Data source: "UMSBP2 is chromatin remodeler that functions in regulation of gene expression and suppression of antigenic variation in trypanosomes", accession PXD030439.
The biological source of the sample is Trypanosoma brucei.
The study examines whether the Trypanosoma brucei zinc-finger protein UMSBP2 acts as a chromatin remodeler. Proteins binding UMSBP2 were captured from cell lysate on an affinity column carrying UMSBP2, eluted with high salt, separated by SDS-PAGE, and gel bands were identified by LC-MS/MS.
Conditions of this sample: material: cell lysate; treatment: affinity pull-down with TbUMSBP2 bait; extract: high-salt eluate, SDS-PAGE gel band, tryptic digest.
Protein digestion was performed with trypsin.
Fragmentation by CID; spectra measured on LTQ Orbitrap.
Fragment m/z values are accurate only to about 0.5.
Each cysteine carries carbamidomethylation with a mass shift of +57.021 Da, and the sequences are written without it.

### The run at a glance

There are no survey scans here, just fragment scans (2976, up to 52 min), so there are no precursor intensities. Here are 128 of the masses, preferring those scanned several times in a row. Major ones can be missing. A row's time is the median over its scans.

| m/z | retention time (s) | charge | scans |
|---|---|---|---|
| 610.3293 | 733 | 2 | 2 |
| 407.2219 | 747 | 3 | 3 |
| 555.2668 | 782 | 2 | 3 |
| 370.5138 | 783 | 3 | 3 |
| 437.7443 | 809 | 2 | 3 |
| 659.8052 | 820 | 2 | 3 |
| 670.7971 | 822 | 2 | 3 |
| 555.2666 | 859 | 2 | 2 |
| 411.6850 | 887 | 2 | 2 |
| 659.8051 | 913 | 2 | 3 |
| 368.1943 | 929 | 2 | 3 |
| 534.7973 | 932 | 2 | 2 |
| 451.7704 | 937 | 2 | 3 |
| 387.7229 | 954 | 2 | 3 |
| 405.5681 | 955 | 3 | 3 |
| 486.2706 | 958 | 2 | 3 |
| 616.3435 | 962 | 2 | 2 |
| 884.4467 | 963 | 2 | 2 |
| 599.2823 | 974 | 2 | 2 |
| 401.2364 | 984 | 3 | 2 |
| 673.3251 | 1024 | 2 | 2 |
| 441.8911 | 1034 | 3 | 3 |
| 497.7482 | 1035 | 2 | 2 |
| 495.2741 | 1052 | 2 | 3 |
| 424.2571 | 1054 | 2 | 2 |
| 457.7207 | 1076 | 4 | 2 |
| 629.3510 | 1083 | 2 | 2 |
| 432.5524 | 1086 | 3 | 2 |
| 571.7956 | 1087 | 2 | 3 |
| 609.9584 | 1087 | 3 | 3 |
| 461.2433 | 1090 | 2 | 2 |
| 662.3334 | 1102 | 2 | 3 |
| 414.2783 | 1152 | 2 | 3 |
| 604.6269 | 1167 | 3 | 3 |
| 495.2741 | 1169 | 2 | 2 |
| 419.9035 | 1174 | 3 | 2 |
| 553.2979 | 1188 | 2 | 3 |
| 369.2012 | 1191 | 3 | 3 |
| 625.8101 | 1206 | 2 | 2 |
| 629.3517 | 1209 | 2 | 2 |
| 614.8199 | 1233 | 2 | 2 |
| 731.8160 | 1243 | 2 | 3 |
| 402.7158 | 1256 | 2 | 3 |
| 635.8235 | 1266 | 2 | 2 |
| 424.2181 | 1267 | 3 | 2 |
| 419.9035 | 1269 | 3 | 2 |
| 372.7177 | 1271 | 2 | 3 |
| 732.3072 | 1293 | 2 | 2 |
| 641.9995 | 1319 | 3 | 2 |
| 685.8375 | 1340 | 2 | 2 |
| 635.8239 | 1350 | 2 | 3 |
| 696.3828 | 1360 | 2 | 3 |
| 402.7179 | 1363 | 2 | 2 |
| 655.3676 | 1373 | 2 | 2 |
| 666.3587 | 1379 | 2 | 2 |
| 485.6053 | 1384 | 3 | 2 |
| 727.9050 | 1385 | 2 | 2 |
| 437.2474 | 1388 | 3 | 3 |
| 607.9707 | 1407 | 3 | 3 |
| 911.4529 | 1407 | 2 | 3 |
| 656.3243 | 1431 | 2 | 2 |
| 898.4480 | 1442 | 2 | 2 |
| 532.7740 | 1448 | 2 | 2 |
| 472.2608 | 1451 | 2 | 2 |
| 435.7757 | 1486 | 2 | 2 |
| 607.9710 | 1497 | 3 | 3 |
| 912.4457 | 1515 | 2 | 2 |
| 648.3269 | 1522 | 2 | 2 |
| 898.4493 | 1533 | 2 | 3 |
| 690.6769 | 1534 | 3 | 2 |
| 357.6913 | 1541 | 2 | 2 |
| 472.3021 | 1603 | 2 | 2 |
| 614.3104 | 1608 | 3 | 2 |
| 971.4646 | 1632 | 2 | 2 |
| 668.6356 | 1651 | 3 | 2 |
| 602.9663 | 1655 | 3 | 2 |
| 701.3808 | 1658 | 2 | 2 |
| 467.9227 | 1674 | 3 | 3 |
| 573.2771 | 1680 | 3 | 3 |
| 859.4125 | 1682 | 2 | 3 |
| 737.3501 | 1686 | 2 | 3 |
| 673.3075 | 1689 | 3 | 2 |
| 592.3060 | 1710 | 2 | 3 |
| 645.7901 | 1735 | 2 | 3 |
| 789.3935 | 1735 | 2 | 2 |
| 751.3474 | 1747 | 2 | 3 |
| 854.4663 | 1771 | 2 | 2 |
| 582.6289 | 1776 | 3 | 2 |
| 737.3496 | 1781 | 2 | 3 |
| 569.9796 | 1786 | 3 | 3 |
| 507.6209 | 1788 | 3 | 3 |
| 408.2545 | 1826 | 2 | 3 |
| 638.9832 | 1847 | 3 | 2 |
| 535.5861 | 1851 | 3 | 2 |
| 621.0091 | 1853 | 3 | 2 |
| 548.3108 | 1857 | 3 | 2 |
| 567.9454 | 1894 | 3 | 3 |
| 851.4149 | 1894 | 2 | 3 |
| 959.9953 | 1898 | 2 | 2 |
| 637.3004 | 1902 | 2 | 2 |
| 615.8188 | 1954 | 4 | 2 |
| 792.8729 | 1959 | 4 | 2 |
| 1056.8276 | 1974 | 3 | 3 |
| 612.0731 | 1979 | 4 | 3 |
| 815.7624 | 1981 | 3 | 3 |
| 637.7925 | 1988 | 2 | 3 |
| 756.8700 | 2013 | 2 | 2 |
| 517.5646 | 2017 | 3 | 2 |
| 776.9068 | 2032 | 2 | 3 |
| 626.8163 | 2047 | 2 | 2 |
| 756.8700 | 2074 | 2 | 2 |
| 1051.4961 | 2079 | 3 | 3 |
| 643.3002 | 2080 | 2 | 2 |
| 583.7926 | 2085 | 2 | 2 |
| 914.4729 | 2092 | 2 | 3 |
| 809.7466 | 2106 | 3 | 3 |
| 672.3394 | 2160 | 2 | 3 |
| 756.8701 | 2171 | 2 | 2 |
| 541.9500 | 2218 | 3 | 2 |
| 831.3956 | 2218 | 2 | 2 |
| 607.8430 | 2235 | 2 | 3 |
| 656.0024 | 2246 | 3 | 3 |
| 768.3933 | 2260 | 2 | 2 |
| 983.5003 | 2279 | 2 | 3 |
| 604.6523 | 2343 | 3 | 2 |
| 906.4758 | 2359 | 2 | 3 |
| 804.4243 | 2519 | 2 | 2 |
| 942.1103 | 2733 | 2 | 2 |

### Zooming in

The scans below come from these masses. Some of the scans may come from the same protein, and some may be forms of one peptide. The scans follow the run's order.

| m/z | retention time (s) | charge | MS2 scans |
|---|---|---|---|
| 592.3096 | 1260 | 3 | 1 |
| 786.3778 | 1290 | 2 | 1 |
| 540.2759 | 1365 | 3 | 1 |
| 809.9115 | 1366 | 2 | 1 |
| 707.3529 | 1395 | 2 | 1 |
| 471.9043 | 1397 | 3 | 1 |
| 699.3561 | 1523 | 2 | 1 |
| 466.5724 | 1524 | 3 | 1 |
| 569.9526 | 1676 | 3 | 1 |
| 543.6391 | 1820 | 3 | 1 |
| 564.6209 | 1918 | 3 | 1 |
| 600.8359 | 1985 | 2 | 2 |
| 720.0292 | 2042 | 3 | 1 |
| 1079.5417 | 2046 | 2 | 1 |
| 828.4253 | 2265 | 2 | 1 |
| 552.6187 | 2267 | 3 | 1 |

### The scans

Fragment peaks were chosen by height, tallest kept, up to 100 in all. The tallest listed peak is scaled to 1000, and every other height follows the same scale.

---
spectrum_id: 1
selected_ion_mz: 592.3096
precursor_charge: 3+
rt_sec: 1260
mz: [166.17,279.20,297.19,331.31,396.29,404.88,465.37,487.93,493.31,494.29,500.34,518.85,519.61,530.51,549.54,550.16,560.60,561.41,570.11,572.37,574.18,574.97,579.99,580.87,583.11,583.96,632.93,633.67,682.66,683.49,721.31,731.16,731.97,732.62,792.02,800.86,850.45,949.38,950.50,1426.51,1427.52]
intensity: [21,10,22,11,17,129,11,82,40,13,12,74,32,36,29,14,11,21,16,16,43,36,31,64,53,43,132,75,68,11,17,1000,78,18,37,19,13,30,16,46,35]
Ions assigned: 166.17 y2(2+) | 404.88 y6(2+) | 518.85 y8(2+) | 583.11 y9(2+) | 632.93 y10(2+) | 682.66 y11(2+) | 731.16 y12(2+) | 487.93 y12(3+) | 530.51 y13(3+) | 549.54 y14(3+) | 574.18 y9-H2O(2+) | 297.19 b3-H2O | 493.31 b5-H2O | 949.38 b9-H2O | 792.02 b14-H2O(2+) | 494.29 b5-H2O isotope
Peptide: EGKPVVEVEYQGERR (confidence 99%)

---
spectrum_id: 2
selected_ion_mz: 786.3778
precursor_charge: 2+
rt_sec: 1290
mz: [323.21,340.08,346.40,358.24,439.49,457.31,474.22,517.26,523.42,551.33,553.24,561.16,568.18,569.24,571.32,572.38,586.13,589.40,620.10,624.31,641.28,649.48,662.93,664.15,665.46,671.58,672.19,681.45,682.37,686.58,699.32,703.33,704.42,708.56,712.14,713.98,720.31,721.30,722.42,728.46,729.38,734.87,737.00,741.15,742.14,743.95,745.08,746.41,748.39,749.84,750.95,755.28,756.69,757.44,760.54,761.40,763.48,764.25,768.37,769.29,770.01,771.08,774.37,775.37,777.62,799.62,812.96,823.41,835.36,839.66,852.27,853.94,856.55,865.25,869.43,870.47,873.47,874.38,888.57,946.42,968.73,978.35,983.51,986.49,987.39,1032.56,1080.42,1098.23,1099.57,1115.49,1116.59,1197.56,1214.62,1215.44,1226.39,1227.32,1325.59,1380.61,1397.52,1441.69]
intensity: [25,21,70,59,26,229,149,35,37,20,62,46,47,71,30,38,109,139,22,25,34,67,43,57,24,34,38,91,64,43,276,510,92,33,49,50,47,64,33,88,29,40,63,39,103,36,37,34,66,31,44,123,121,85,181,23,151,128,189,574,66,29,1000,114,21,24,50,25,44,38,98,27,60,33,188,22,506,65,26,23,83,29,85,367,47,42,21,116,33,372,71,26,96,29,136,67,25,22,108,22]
Ions assigned: 474.22 y4 | 589.40 y5 | 703.33 y6 | 774.37 y7 | 873.47 y8 | 986.49 y9 | 1115.49 y10 | 1214.62 y11 | 358.24 b3 | 457.31 b4 | 586.13 b5 | 699.32 b6 | 869.43 b8 | 983.51 b9 | 1397.52 b13 | 571.32 y5-H2O | 1197.56 y11-NH3 | 1325.59 y12-NH3 | 340.08 b3-H2O | 568.18 b5-H2O | 569.24 b5-NH3 | 681.45 b6-H2O | 1080.42 b10-H2O | 1380.61 b13-NH3 | 704.42 y6 isotope | 775.37 y7 isotope | 870.47 b8 isotope | 874.38 y8 isotope | 987.39 y9 isotope | 1116.59 y10 isotope | 1215.44 y11 isotope
Peptide: NDQVEIVANDQGNR (confidence 99%)

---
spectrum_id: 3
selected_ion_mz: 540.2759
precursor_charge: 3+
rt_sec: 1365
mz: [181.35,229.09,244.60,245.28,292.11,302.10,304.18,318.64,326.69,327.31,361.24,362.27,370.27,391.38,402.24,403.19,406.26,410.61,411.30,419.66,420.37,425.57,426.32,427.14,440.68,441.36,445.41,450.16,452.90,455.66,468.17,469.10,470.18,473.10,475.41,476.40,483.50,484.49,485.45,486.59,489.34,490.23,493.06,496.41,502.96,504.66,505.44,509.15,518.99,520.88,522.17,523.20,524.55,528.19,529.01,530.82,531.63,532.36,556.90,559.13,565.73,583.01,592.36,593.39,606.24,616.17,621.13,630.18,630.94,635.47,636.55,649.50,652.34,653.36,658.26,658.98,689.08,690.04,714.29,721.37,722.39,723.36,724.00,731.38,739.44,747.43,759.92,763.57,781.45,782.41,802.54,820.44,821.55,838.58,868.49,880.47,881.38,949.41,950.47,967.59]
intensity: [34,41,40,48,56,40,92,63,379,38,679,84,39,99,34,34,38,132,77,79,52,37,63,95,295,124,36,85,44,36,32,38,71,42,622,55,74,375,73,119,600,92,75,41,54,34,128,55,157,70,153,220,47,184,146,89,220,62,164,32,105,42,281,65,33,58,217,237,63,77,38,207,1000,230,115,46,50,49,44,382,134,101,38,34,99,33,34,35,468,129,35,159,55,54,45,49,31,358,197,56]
Compared with scan 1, this peptide measures about 156.10 Da lighter. Shifted by that mass, divided by the ion's charge: scan 1's y6(2+) to 326.69 (y5(2+) here), y8(2+) to 440.68 (y7(2+) here), y9(2+) to 505.44 (y8(2+) here).
Ions assigned: 304.18 y2 | 361.24 y3 | 489.34 y4 | 652.34 y5 | 326.69 y5(2+) | 781.45 y6 | 391.38 y6(2+) | 880.47 y7 | 440.68 y7(2+) | 505.44 y8(2+) | 739.44 b7 | 838.58 b8 | 967.59 b9 | 484.49 b9(2+) | 565.73 b10(2+) | 630.18 b11(2+) | 658.26 b12(2+) | 592.36 b6-H2O | 475.41 b9-H2O(2+) | 556.90 b10-H2O(2+) | 649.50 b12-H2O(2+) | 362.27 y3 isotope | 490.23 y4 isotope | 653.36 y5 isotope | 782.41 y6 isotope | 881.38 y7 isotope
Peptide: EGKPVVEVEYQGER (confidence 99%)

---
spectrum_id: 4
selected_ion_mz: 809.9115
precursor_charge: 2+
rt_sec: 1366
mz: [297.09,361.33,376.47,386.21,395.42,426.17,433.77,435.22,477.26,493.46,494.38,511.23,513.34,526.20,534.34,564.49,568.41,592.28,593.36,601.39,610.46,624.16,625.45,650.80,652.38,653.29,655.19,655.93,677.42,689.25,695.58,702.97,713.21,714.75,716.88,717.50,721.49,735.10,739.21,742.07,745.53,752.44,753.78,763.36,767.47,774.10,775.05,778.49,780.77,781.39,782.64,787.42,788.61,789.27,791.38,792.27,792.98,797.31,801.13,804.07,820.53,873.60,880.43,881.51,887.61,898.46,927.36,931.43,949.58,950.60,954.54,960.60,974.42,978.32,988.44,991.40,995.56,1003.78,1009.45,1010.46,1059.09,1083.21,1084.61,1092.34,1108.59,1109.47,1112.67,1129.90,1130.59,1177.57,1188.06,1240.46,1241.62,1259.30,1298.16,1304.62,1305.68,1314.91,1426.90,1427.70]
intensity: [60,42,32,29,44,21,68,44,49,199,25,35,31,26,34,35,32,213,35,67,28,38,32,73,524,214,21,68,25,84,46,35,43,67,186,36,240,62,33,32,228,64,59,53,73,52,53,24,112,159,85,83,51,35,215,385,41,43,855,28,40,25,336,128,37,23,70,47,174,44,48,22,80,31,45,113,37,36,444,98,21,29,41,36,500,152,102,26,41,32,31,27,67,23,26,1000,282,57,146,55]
Same neutral mass as scan 3, at another charge and at about the same time. The peaks in common include scan 3's y5, y6 and y7.
Ions assigned: 652.38 y5 | 781.39 y6 | 880.43 y7 | 1009.45 y8 | 1108.59 y9 | 1304.62 y11 | 716.88 y12(2+) | 745.53 y13(2+) | 511.23 b5 | 610.46 b6 | 1130.59 b10 | 763.36 y6-H2O | 991.40 y8-H2O | 297.09 b3-H2O | 592.28 b6-H2O | 721.49 b7-H2O | 820.53 b8-H2O | 949.58 b9-H2O | 1112.67 b10-H2O | 1241.62 b11-NH3 | 801.13 precursor-H2O(2+) | 653.29 y5 isotope | 881.51 y7 isotope | 1010.46 y8 isotope | 1109.47 y9 isotope | 1305.68 y11 isotope
Peptide: EGKPVVEVEYQGER (confidence 99%)

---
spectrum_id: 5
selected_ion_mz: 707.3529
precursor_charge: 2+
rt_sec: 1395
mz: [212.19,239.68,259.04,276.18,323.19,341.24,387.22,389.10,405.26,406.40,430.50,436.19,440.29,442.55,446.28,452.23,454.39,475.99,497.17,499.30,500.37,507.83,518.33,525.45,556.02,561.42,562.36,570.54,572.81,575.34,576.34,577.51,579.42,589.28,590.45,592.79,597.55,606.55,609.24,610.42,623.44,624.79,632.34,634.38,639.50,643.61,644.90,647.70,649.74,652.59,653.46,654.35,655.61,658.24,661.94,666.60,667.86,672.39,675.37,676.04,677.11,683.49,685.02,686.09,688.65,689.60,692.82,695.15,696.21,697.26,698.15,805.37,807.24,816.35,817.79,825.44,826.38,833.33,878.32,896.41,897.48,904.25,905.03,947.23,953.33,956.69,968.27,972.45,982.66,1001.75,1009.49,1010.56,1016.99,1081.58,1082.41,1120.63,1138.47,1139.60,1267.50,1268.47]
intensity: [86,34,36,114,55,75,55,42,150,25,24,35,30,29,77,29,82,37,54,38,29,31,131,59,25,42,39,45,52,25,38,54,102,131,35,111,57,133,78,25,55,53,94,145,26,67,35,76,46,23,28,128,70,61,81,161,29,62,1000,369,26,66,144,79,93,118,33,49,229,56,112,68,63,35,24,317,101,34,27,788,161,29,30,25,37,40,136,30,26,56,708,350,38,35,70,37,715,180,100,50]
Ions assigned: 446.28 y4 | 609.24 y5 | 696.21 y6 | 825.44 y7 | 896.41 y8 | 1009.49 y9 | 1138.47 y10 | 405.26 b3 | 518.33 b4 | 589.28 b5 | 805.37 b7 | 968.27 b8 | 1081.58 b9 | 1267.50 b11 | 878.32 y8-H2O | 387.22 b3-H2O | 276.18 y2 or b2 | 698.15 precursor-H2O(2+) | 406.40 b3 isotope | 590.45 b5 isotope | 610.42 y5 isotope | 697.26 y6 isotope | 826.38 y7 isotope | 897.48 y8 isotope | 1010.56 y9 isotope | 1139.60 y10 isotope | 1268.47 b11 isotope
Peptide: M[Oxidation]KEIAESYLGEK (confidence 99%)

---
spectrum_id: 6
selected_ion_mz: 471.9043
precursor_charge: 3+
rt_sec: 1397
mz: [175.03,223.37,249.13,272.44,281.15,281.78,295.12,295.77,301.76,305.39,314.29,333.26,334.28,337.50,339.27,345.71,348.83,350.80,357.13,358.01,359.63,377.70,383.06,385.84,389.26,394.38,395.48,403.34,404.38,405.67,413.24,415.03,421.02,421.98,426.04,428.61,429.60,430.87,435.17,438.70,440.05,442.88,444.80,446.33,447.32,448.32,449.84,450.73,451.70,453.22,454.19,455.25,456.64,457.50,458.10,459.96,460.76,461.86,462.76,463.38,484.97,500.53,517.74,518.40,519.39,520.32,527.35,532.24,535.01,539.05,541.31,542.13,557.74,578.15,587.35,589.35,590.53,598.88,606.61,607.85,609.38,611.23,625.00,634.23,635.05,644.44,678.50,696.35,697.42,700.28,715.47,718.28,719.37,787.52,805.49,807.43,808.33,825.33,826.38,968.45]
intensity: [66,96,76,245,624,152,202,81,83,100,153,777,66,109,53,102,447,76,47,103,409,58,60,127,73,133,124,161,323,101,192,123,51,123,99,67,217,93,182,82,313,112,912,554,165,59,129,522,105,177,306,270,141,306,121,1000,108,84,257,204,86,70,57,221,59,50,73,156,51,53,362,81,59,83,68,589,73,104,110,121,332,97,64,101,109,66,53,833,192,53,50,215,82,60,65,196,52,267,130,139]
The same neutral mass as scan 5, in a different charge state and at about the same time. The peaks in common include that scan's b4, b5, b7, b8, y4, y5 and y6.
Ions assigned: 333.26 y3 | 446.33 y4 | 609.38 y5 | 305.39 y5(2+) | 696.35 y6 | 348.83 y6(2+) | 413.24 y7(2+) | 518.40 b4 | 589.35 b5 | 359.63 b6(2+) | 805.49 b7 | 403.34 b7(2+) | 968.45 b8 | 484.97 b8(2+) | 541.31 b9(2+) | 350.80 b6-H2O(2+) | 394.38 b7-H2O(2+) | 447.32 y4 isotope | 519.39 b4 isotope | 590.53 b5 isotope | 697.42 y6 isotope
Peptide: M[Oxidation]KEIAESYLGEK (confidence 99%)

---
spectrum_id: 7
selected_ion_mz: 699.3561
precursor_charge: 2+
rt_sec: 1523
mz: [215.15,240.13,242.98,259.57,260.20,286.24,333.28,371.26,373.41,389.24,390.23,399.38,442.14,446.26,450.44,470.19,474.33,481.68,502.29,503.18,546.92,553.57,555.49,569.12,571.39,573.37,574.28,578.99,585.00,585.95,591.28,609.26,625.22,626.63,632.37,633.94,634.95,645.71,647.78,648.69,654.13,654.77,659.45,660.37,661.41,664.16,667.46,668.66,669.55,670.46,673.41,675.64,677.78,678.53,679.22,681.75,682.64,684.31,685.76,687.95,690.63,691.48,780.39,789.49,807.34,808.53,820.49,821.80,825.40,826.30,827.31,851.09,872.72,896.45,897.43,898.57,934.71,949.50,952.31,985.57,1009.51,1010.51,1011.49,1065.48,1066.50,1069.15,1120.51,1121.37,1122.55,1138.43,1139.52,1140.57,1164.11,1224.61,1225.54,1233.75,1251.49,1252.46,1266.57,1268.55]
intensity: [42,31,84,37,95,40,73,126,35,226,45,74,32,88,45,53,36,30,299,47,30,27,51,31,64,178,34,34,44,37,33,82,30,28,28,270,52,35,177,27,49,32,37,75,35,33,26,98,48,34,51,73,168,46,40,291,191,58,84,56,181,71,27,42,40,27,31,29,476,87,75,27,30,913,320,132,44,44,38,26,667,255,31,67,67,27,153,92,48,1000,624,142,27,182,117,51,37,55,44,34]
Compared with scan 6, the neutral mass is about 15.99 Da lighter. Shared peaks include that scan's y3, y4 and y5. Moved by the same mass: that scan's b4 to 502.29, b5 to 573.37, b7 to 789.49.
Ions assigned: 333.28 y3 | 446.26 y4 | 609.26 y5 | 825.40 y7 | 896.45 y8 | 1009.51 y9 | 1138.43 y10 | 633.94 y11(2+) | 260.20 b2 | 389.24 b3 | 502.29 b4 | 573.37 b5 | 789.49 b7 | 1065.48 b9 | 591.28 y5-H2O | 807.34 y7-H2O | 1120.51 y10-H2O | 371.26 b3-H2O | 684.31 b6-H2O | 474.33 a4 | 690.63 precursor-H2O(2+) | 390.23 b3 isotope | 503.18 b4 isotope | 574.28 b5 isotope | 808.53 y7-H2O isotope | 826.30 y7 isotope | 897.43 y8 isotope | 1010.51 y9 isotope | 1121.37 y10-H2O isotope | 1139.52 y10 isotope
Peptide: MKEIAESYLGEK (confidence 99%)

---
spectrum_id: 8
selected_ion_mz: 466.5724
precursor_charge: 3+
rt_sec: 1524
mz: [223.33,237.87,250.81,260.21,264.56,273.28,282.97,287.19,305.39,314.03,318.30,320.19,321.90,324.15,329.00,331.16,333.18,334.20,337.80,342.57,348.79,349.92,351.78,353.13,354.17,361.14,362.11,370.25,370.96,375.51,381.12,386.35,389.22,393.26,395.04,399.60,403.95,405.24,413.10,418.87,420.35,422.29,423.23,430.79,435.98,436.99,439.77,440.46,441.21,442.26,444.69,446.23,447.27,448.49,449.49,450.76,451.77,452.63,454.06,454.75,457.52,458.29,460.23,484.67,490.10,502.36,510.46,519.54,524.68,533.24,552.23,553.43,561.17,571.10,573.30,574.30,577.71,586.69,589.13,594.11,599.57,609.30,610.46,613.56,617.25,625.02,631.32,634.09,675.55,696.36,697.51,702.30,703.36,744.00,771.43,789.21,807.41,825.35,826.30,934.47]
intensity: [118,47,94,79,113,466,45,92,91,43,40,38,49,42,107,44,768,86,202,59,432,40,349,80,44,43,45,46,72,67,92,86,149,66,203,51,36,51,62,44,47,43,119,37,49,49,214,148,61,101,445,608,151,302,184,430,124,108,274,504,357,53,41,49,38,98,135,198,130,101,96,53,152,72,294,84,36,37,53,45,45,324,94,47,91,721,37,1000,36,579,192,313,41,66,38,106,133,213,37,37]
Same neutral mass as scan 7, in a different charge state and at about the same time. The peaks in common include scan 7's b3, b4, b5, y3, y4, y5, y7 and y11(2+).
Ions assigned: 333.18 y3 | 446.23 y4 | 609.30 y5 | 696.36 y6 | 348.79 y6(2+) | 825.35 y7 | 448.49 y8(2+) | 634.09 y11(2+) | 260.21 b2 | 389.22 b3 | 502.36 b4 | 573.30 b5 | 287.19 b5(2+) | 702.30 b6 | 351.78 b6(2+) | 395.04 b7(2+) | 533.24 b9(2+) | 807.41 y7-H2O | 386.35 b7-H2O(2+) | 617.25 b11-H2O(2+) | 361.14 a3 | 447.27 y4 isotope | 574.30 b5 isotope | 610.46 y5 isotope | 697.51 y6 isotope | 703.36 b6 isotope | 826.30 y7 isotope
Peptide: MKEIAESYLGEK (confidence 99%)

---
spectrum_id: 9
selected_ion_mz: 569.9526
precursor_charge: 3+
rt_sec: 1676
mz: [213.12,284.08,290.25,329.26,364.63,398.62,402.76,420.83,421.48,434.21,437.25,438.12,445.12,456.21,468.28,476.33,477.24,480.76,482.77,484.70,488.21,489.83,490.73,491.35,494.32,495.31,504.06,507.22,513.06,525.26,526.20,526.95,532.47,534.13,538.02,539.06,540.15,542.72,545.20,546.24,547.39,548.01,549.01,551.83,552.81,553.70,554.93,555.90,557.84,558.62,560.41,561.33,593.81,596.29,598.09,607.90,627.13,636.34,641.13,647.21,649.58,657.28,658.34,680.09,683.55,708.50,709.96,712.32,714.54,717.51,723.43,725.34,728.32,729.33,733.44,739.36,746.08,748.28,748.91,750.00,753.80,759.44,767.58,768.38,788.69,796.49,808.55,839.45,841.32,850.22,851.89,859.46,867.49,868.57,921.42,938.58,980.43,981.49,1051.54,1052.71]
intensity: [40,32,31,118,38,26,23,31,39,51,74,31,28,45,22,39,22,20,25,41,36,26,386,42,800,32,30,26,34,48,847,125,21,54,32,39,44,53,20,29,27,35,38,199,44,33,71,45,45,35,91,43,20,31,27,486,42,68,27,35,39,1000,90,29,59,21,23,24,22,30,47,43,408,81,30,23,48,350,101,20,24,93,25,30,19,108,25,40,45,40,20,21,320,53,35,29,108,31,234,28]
Ions assigned: 290.25 y2 | 437.25 y3 | 494.32 y4 | 657.28 y5 | 329.26 y5(2+) | 728.32 y6 | 841.32 y7 | 748.28 y14(2+) | 213.12 b2 | 456.21 b4 | 725.34 b7 | 796.49 b8 | 867.49 b9 | 980.43 b10 | 490.73 b10(2+) | 1051.54 b11 | 526.20 b11(2+) | 607.90 b12(2+) | 495.31 y4 isotope | 658.34 y5 isotope | 729.33 y6 isotope | 868.57 b9 isotope | 981.49 b10 isotope | 1052.71 b11 isotope
Peptide: IVNEPTAAAIAYGM[Oxidation]DR (confidence 99%)

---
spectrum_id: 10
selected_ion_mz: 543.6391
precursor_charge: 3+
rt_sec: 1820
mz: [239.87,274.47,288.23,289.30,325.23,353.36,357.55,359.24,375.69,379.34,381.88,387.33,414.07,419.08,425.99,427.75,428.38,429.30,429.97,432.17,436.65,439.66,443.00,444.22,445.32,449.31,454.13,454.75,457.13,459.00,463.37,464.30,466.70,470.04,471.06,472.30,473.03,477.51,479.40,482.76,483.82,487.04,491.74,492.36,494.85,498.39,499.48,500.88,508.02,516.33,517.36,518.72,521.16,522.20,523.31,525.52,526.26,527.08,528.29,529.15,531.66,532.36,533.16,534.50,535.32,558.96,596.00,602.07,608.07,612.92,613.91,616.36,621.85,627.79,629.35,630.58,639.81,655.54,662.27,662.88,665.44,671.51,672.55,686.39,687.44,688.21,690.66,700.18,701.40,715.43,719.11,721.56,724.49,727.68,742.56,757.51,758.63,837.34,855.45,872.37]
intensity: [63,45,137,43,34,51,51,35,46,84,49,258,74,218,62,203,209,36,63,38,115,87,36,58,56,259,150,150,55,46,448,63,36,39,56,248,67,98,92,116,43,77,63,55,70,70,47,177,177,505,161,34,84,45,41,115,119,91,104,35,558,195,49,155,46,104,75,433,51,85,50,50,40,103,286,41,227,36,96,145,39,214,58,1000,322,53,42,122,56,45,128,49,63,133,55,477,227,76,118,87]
Ions assigned: 288.23 y2 | 387.33 y3 | 516.33 y4 | 629.35 y5 | 686.39 y6 | 757.51 y7 | 379.34 y7(2+) | 479.40 y9(2+) | 508.02 y10(2+) | 715.43 y14(2+) | 872.37 b9 | 436.65 b9(2+) | 472.30 b10(2+) | 500.88 b11(2+) | 621.85 b13(2+) | 671.51 b14(2+) | 526.26 b5-H2O | 463.37 b10-H2O(2+) | 517.36 y4 isotope | 687.44 y6 isotope | 758.63 y7 isotope
Peptide: QATKDAGSIAGLEVLR (confidence 99%)

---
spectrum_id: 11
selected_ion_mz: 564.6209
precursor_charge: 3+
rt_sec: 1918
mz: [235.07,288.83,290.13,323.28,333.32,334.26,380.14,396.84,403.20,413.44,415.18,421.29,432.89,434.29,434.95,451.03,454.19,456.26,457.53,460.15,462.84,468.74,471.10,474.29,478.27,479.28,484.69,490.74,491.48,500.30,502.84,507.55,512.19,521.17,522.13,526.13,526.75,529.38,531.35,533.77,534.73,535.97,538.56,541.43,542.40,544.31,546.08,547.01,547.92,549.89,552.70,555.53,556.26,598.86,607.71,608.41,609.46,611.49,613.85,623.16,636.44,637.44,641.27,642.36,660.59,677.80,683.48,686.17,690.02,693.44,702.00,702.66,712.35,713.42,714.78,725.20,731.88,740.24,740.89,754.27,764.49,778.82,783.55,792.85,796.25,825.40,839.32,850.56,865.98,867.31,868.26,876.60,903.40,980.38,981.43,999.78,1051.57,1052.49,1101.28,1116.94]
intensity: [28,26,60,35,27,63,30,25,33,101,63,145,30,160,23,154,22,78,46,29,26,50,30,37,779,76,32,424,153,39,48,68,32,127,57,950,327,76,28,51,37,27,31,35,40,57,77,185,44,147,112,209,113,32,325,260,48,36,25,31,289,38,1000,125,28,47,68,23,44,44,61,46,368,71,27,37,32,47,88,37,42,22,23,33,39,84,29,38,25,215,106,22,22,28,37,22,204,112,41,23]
Against scan 9, this peptide measures about 16.00 Da lighter. Recurring here: that scan's b4, b10(2+), b11, b11(2+), b12(2+) and y2. Moved by the same mass: scan 9's y3 to 421.29, y4 to 478.27, y5 to 641.27, y6 to 712.35, y7 to 825.40.
Ions assigned: 290.13 y2 | 421.29 y3 | 478.27 y4 | 641.27 y5 | 712.35 y6 | 825.40 y7 | 413.44 y7(2+) | 456.26 b4 | 434.29 b9(2+) | 490.74 b10(2+) | 1051.57 b11 | 526.13 b11(2+) | 607.71 b12(2+) | 403.20 y3-H2O | 636.44 b13(2+) or b6-H2O | 479.28 y4 isotope | 642.36 y5 isotope | 713.42 y6 isotope | 1052.49 b11 isotope
Peptide: IVNEPTAAAIAYGMDR (confidence 99%)

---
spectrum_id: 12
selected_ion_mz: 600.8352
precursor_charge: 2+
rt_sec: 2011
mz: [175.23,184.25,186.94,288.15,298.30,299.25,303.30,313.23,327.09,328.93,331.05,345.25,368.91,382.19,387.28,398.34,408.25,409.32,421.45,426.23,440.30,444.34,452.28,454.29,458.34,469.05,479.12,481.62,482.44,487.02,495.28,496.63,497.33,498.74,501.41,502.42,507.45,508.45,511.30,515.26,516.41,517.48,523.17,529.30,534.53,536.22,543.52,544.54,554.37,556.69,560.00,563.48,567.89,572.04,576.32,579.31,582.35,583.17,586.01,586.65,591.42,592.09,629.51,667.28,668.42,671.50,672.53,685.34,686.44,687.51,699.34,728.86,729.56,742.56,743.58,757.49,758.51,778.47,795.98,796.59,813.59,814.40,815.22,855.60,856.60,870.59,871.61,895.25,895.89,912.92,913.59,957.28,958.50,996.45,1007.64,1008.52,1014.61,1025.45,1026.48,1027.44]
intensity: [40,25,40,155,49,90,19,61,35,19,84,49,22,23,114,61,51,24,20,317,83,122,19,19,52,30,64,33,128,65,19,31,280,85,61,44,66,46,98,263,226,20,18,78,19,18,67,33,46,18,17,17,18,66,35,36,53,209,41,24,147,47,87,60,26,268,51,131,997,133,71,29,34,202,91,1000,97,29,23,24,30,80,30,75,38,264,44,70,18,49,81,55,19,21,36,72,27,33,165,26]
Against scan 10, this peptide measures about 428.24 Da lighter. The peaks in common include that scan's y2, y3, y5, y6 and y7. Moved by the same mass: scan 10's b9 to 444.34 (b5 here).
Ions assigned: 175.23 y1 | 288.15 y2 | 387.28 y3 | 629.51 y5 | 686.44 y6 | 757.49 y7 | 870.59 y8 | 1014.61 y10 | 186.94 b2 | 331.05 b4 | 444.34 b5 | 515.26 b6 | 685.34 b8 | 814.40 b9 | 913.59 b10 | 1026.48 b11 | 313.23 b4-H2O | 426.23 b5-H2O | 497.33 b6-H2O | 554.37 b7-H2O | 667.28 b8-H2O | 1008.52 b11-H2O | 687.51 y6 isotope | 758.51 y7 isotope | 815.22 b9 isotope | 871.61 y8 isotope | 1027.44 b11 isotope
Peptide: DAGSIAGLEVLR (confidence 99%)

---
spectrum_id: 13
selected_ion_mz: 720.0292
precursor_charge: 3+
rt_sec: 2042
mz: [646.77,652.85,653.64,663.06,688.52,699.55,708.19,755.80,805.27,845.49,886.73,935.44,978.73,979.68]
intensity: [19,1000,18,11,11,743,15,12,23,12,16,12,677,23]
Ions assigned: 805.27 y15(2+) | 978.73 y18(2+) | 652.85 y18(3+)
Peptide: TTPSYVSFSETERLVGDAAK (confidence 90%)

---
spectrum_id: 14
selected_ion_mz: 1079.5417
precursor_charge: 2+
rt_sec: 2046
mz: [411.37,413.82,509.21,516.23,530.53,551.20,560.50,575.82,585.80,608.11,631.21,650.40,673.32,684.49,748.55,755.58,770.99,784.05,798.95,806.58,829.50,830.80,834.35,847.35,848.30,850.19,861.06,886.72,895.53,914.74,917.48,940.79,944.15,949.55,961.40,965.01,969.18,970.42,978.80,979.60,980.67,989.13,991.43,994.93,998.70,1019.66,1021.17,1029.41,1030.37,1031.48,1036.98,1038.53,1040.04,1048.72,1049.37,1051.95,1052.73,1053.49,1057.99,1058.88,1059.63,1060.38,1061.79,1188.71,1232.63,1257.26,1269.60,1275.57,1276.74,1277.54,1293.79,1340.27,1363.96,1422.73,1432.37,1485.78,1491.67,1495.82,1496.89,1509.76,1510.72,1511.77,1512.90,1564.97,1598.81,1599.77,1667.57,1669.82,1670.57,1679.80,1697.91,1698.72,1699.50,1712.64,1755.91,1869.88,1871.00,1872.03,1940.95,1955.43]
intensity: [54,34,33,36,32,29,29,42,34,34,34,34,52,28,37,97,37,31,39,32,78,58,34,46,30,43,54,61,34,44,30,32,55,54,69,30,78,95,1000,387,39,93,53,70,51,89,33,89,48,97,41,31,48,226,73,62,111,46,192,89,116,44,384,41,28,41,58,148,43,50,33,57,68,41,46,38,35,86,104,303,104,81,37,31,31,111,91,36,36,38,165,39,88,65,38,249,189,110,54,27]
Ions assigned: 673.32 y7 | 829.50 y8 | 1059.63 y10 | 1188.71 y11 | 1275.57 y12 | 1422.73 y13 | 1509.76 y14 | 755.58 y14(2+) | 978.80 y18(2+) | 1029.41 y19(2+) | 970.42 b9 | 1485.78 b13 | 1598.81 b14 | 1697.91 b15 | 1869.88 b17 | 1940.95 b18 | 1491.67 y14-H2O | 631.21 b6-H2O | 1679.80 b15-H2O | 1669.82 a15 | 1276.74 y12 isotope | 1510.72 y14 isotope | 1698.72 b15 isotope | 1871.00 b17 isotope
Peptide: TTPSYVSFSETERLVGDAAK (confidence 99%)

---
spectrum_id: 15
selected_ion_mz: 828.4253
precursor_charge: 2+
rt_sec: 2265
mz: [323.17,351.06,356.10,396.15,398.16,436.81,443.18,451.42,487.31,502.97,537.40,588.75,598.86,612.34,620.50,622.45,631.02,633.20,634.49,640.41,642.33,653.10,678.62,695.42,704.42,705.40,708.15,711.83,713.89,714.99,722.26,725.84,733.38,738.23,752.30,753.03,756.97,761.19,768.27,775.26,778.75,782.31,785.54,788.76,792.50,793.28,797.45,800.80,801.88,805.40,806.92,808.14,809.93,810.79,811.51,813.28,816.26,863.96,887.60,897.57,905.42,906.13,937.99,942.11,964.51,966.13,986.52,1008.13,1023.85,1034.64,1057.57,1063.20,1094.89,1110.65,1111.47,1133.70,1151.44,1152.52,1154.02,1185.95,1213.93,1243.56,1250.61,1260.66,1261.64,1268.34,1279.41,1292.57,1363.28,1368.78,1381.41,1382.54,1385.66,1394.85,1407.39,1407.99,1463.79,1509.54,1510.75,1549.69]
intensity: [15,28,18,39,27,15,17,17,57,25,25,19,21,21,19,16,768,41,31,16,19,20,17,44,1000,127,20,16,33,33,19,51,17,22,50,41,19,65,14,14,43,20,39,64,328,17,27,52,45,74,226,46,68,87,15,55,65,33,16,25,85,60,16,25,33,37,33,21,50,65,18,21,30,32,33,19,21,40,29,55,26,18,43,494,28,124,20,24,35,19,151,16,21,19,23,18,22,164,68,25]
Ions assigned: 487.31 y4 | 634.49 y5 | 792.50 y7 | 905.42 y8 | 1034.64 y9 | 1260.66 y11 | 631.02 y11(2+) | 704.42 y12(2+) | 396.15 b3 | 1268.34 b11 | 1381.41 b12 | 1509.54 b13 | 1151.44 b10-H2O | 1250.61 b11-H2O | 1261.64 y11 isotope | 1382.54 b12 isotope
Peptide: TFFPEEISAM[Oxidation]VLQK (confidence 99%)

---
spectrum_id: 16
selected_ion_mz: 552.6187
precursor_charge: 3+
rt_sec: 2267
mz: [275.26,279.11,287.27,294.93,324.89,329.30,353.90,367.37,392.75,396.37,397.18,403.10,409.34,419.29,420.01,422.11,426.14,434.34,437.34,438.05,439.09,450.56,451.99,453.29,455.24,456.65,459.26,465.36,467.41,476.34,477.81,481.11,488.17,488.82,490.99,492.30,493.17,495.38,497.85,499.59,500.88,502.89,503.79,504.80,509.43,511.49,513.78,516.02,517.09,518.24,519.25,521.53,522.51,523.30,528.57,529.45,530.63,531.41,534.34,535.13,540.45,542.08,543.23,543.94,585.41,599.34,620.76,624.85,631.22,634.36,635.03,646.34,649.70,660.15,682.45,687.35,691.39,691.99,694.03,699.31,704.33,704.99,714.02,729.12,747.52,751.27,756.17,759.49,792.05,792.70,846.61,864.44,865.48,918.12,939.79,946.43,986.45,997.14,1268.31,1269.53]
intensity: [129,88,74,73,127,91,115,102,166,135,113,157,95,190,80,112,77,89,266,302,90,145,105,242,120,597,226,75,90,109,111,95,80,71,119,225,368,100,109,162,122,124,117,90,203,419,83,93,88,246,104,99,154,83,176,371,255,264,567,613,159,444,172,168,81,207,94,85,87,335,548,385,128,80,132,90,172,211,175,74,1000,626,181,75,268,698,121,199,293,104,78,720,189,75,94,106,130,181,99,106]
Ions assigned: 275.26 y2 | 634.36 y5 | 453.29 y8(2+) | 704.33 y12(2+) | 493.17 b4 | 751.27 b6 | 864.44 b7 | 476.34 b8(2+) | 511.49 b9(2+) | 585.41 b10(2+) | 635.03 b11(2+) | 691.39 b12(2+) | 687.35 y6-H2O | 865.48 b7 isotope
Peptide: TFFPEEISAM[Oxidation]VLQK (confidence 99%)

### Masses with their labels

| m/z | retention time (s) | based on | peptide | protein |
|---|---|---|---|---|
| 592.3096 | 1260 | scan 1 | EGKPVVEVEYQGERR | Tb07.29K4.620 |
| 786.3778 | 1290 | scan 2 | NDQVEIVANDQGNR | Tb07.29K4.620 |
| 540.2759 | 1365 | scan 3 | EGKPVVEVEYQGER | Tb07.29K4.620 |
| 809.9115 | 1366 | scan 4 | EGKPVVEVEYQGER | Tb07.29K4.620 |
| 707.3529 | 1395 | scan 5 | M[Oxidation]KEIAESYLGEK | Tb07.29K4.620 |
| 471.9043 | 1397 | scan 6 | M[Oxidation]KEIAESYLGEK | Tb07.29K4.620 |
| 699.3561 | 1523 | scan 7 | MKEIAESYLGEK | Tb07.29K4.620 |
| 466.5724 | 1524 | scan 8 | MKEIAESYLGEK | Tb07.29K4.620 |
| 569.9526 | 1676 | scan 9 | IVNEPTAAAIAYGM[Oxidation]DR | Tb07.29K4.620 |
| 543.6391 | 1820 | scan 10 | QATKDAGSIAGLEVLR | Tb07.29K4.620 |
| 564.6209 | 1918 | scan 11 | IVNEPTAAAIAYGMDR | Tb07.29K4.620 |
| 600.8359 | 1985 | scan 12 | DAGSIAGLEVLR | Tb07.29K4.620 |
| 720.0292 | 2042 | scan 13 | TTPSYVSFSETERLVGDAAK | Tb07.29K4.620 |
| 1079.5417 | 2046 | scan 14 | TTPSYVSFSETERLVGDAAK | Tb07.29K4.620 |
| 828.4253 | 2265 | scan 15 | TFFPEEISAM[Oxidation]VLQK | Tb07.29K4.620 |
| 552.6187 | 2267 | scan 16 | TFFPEEISAM[Oxidation]VLQK | Tb07.29K4.620 |

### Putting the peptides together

- Scans 1, 2, 3, 4, 5, 6, 7, 8, 9, 10, 11, 12, 13, 14, 15 and 16: 9 peptides of Heat shock 70 kDa protein, putative (Tb07.29K4.620, Q57VR7). These scans cover residues 22-55, 97-137 and 155-186 of its 639 residues.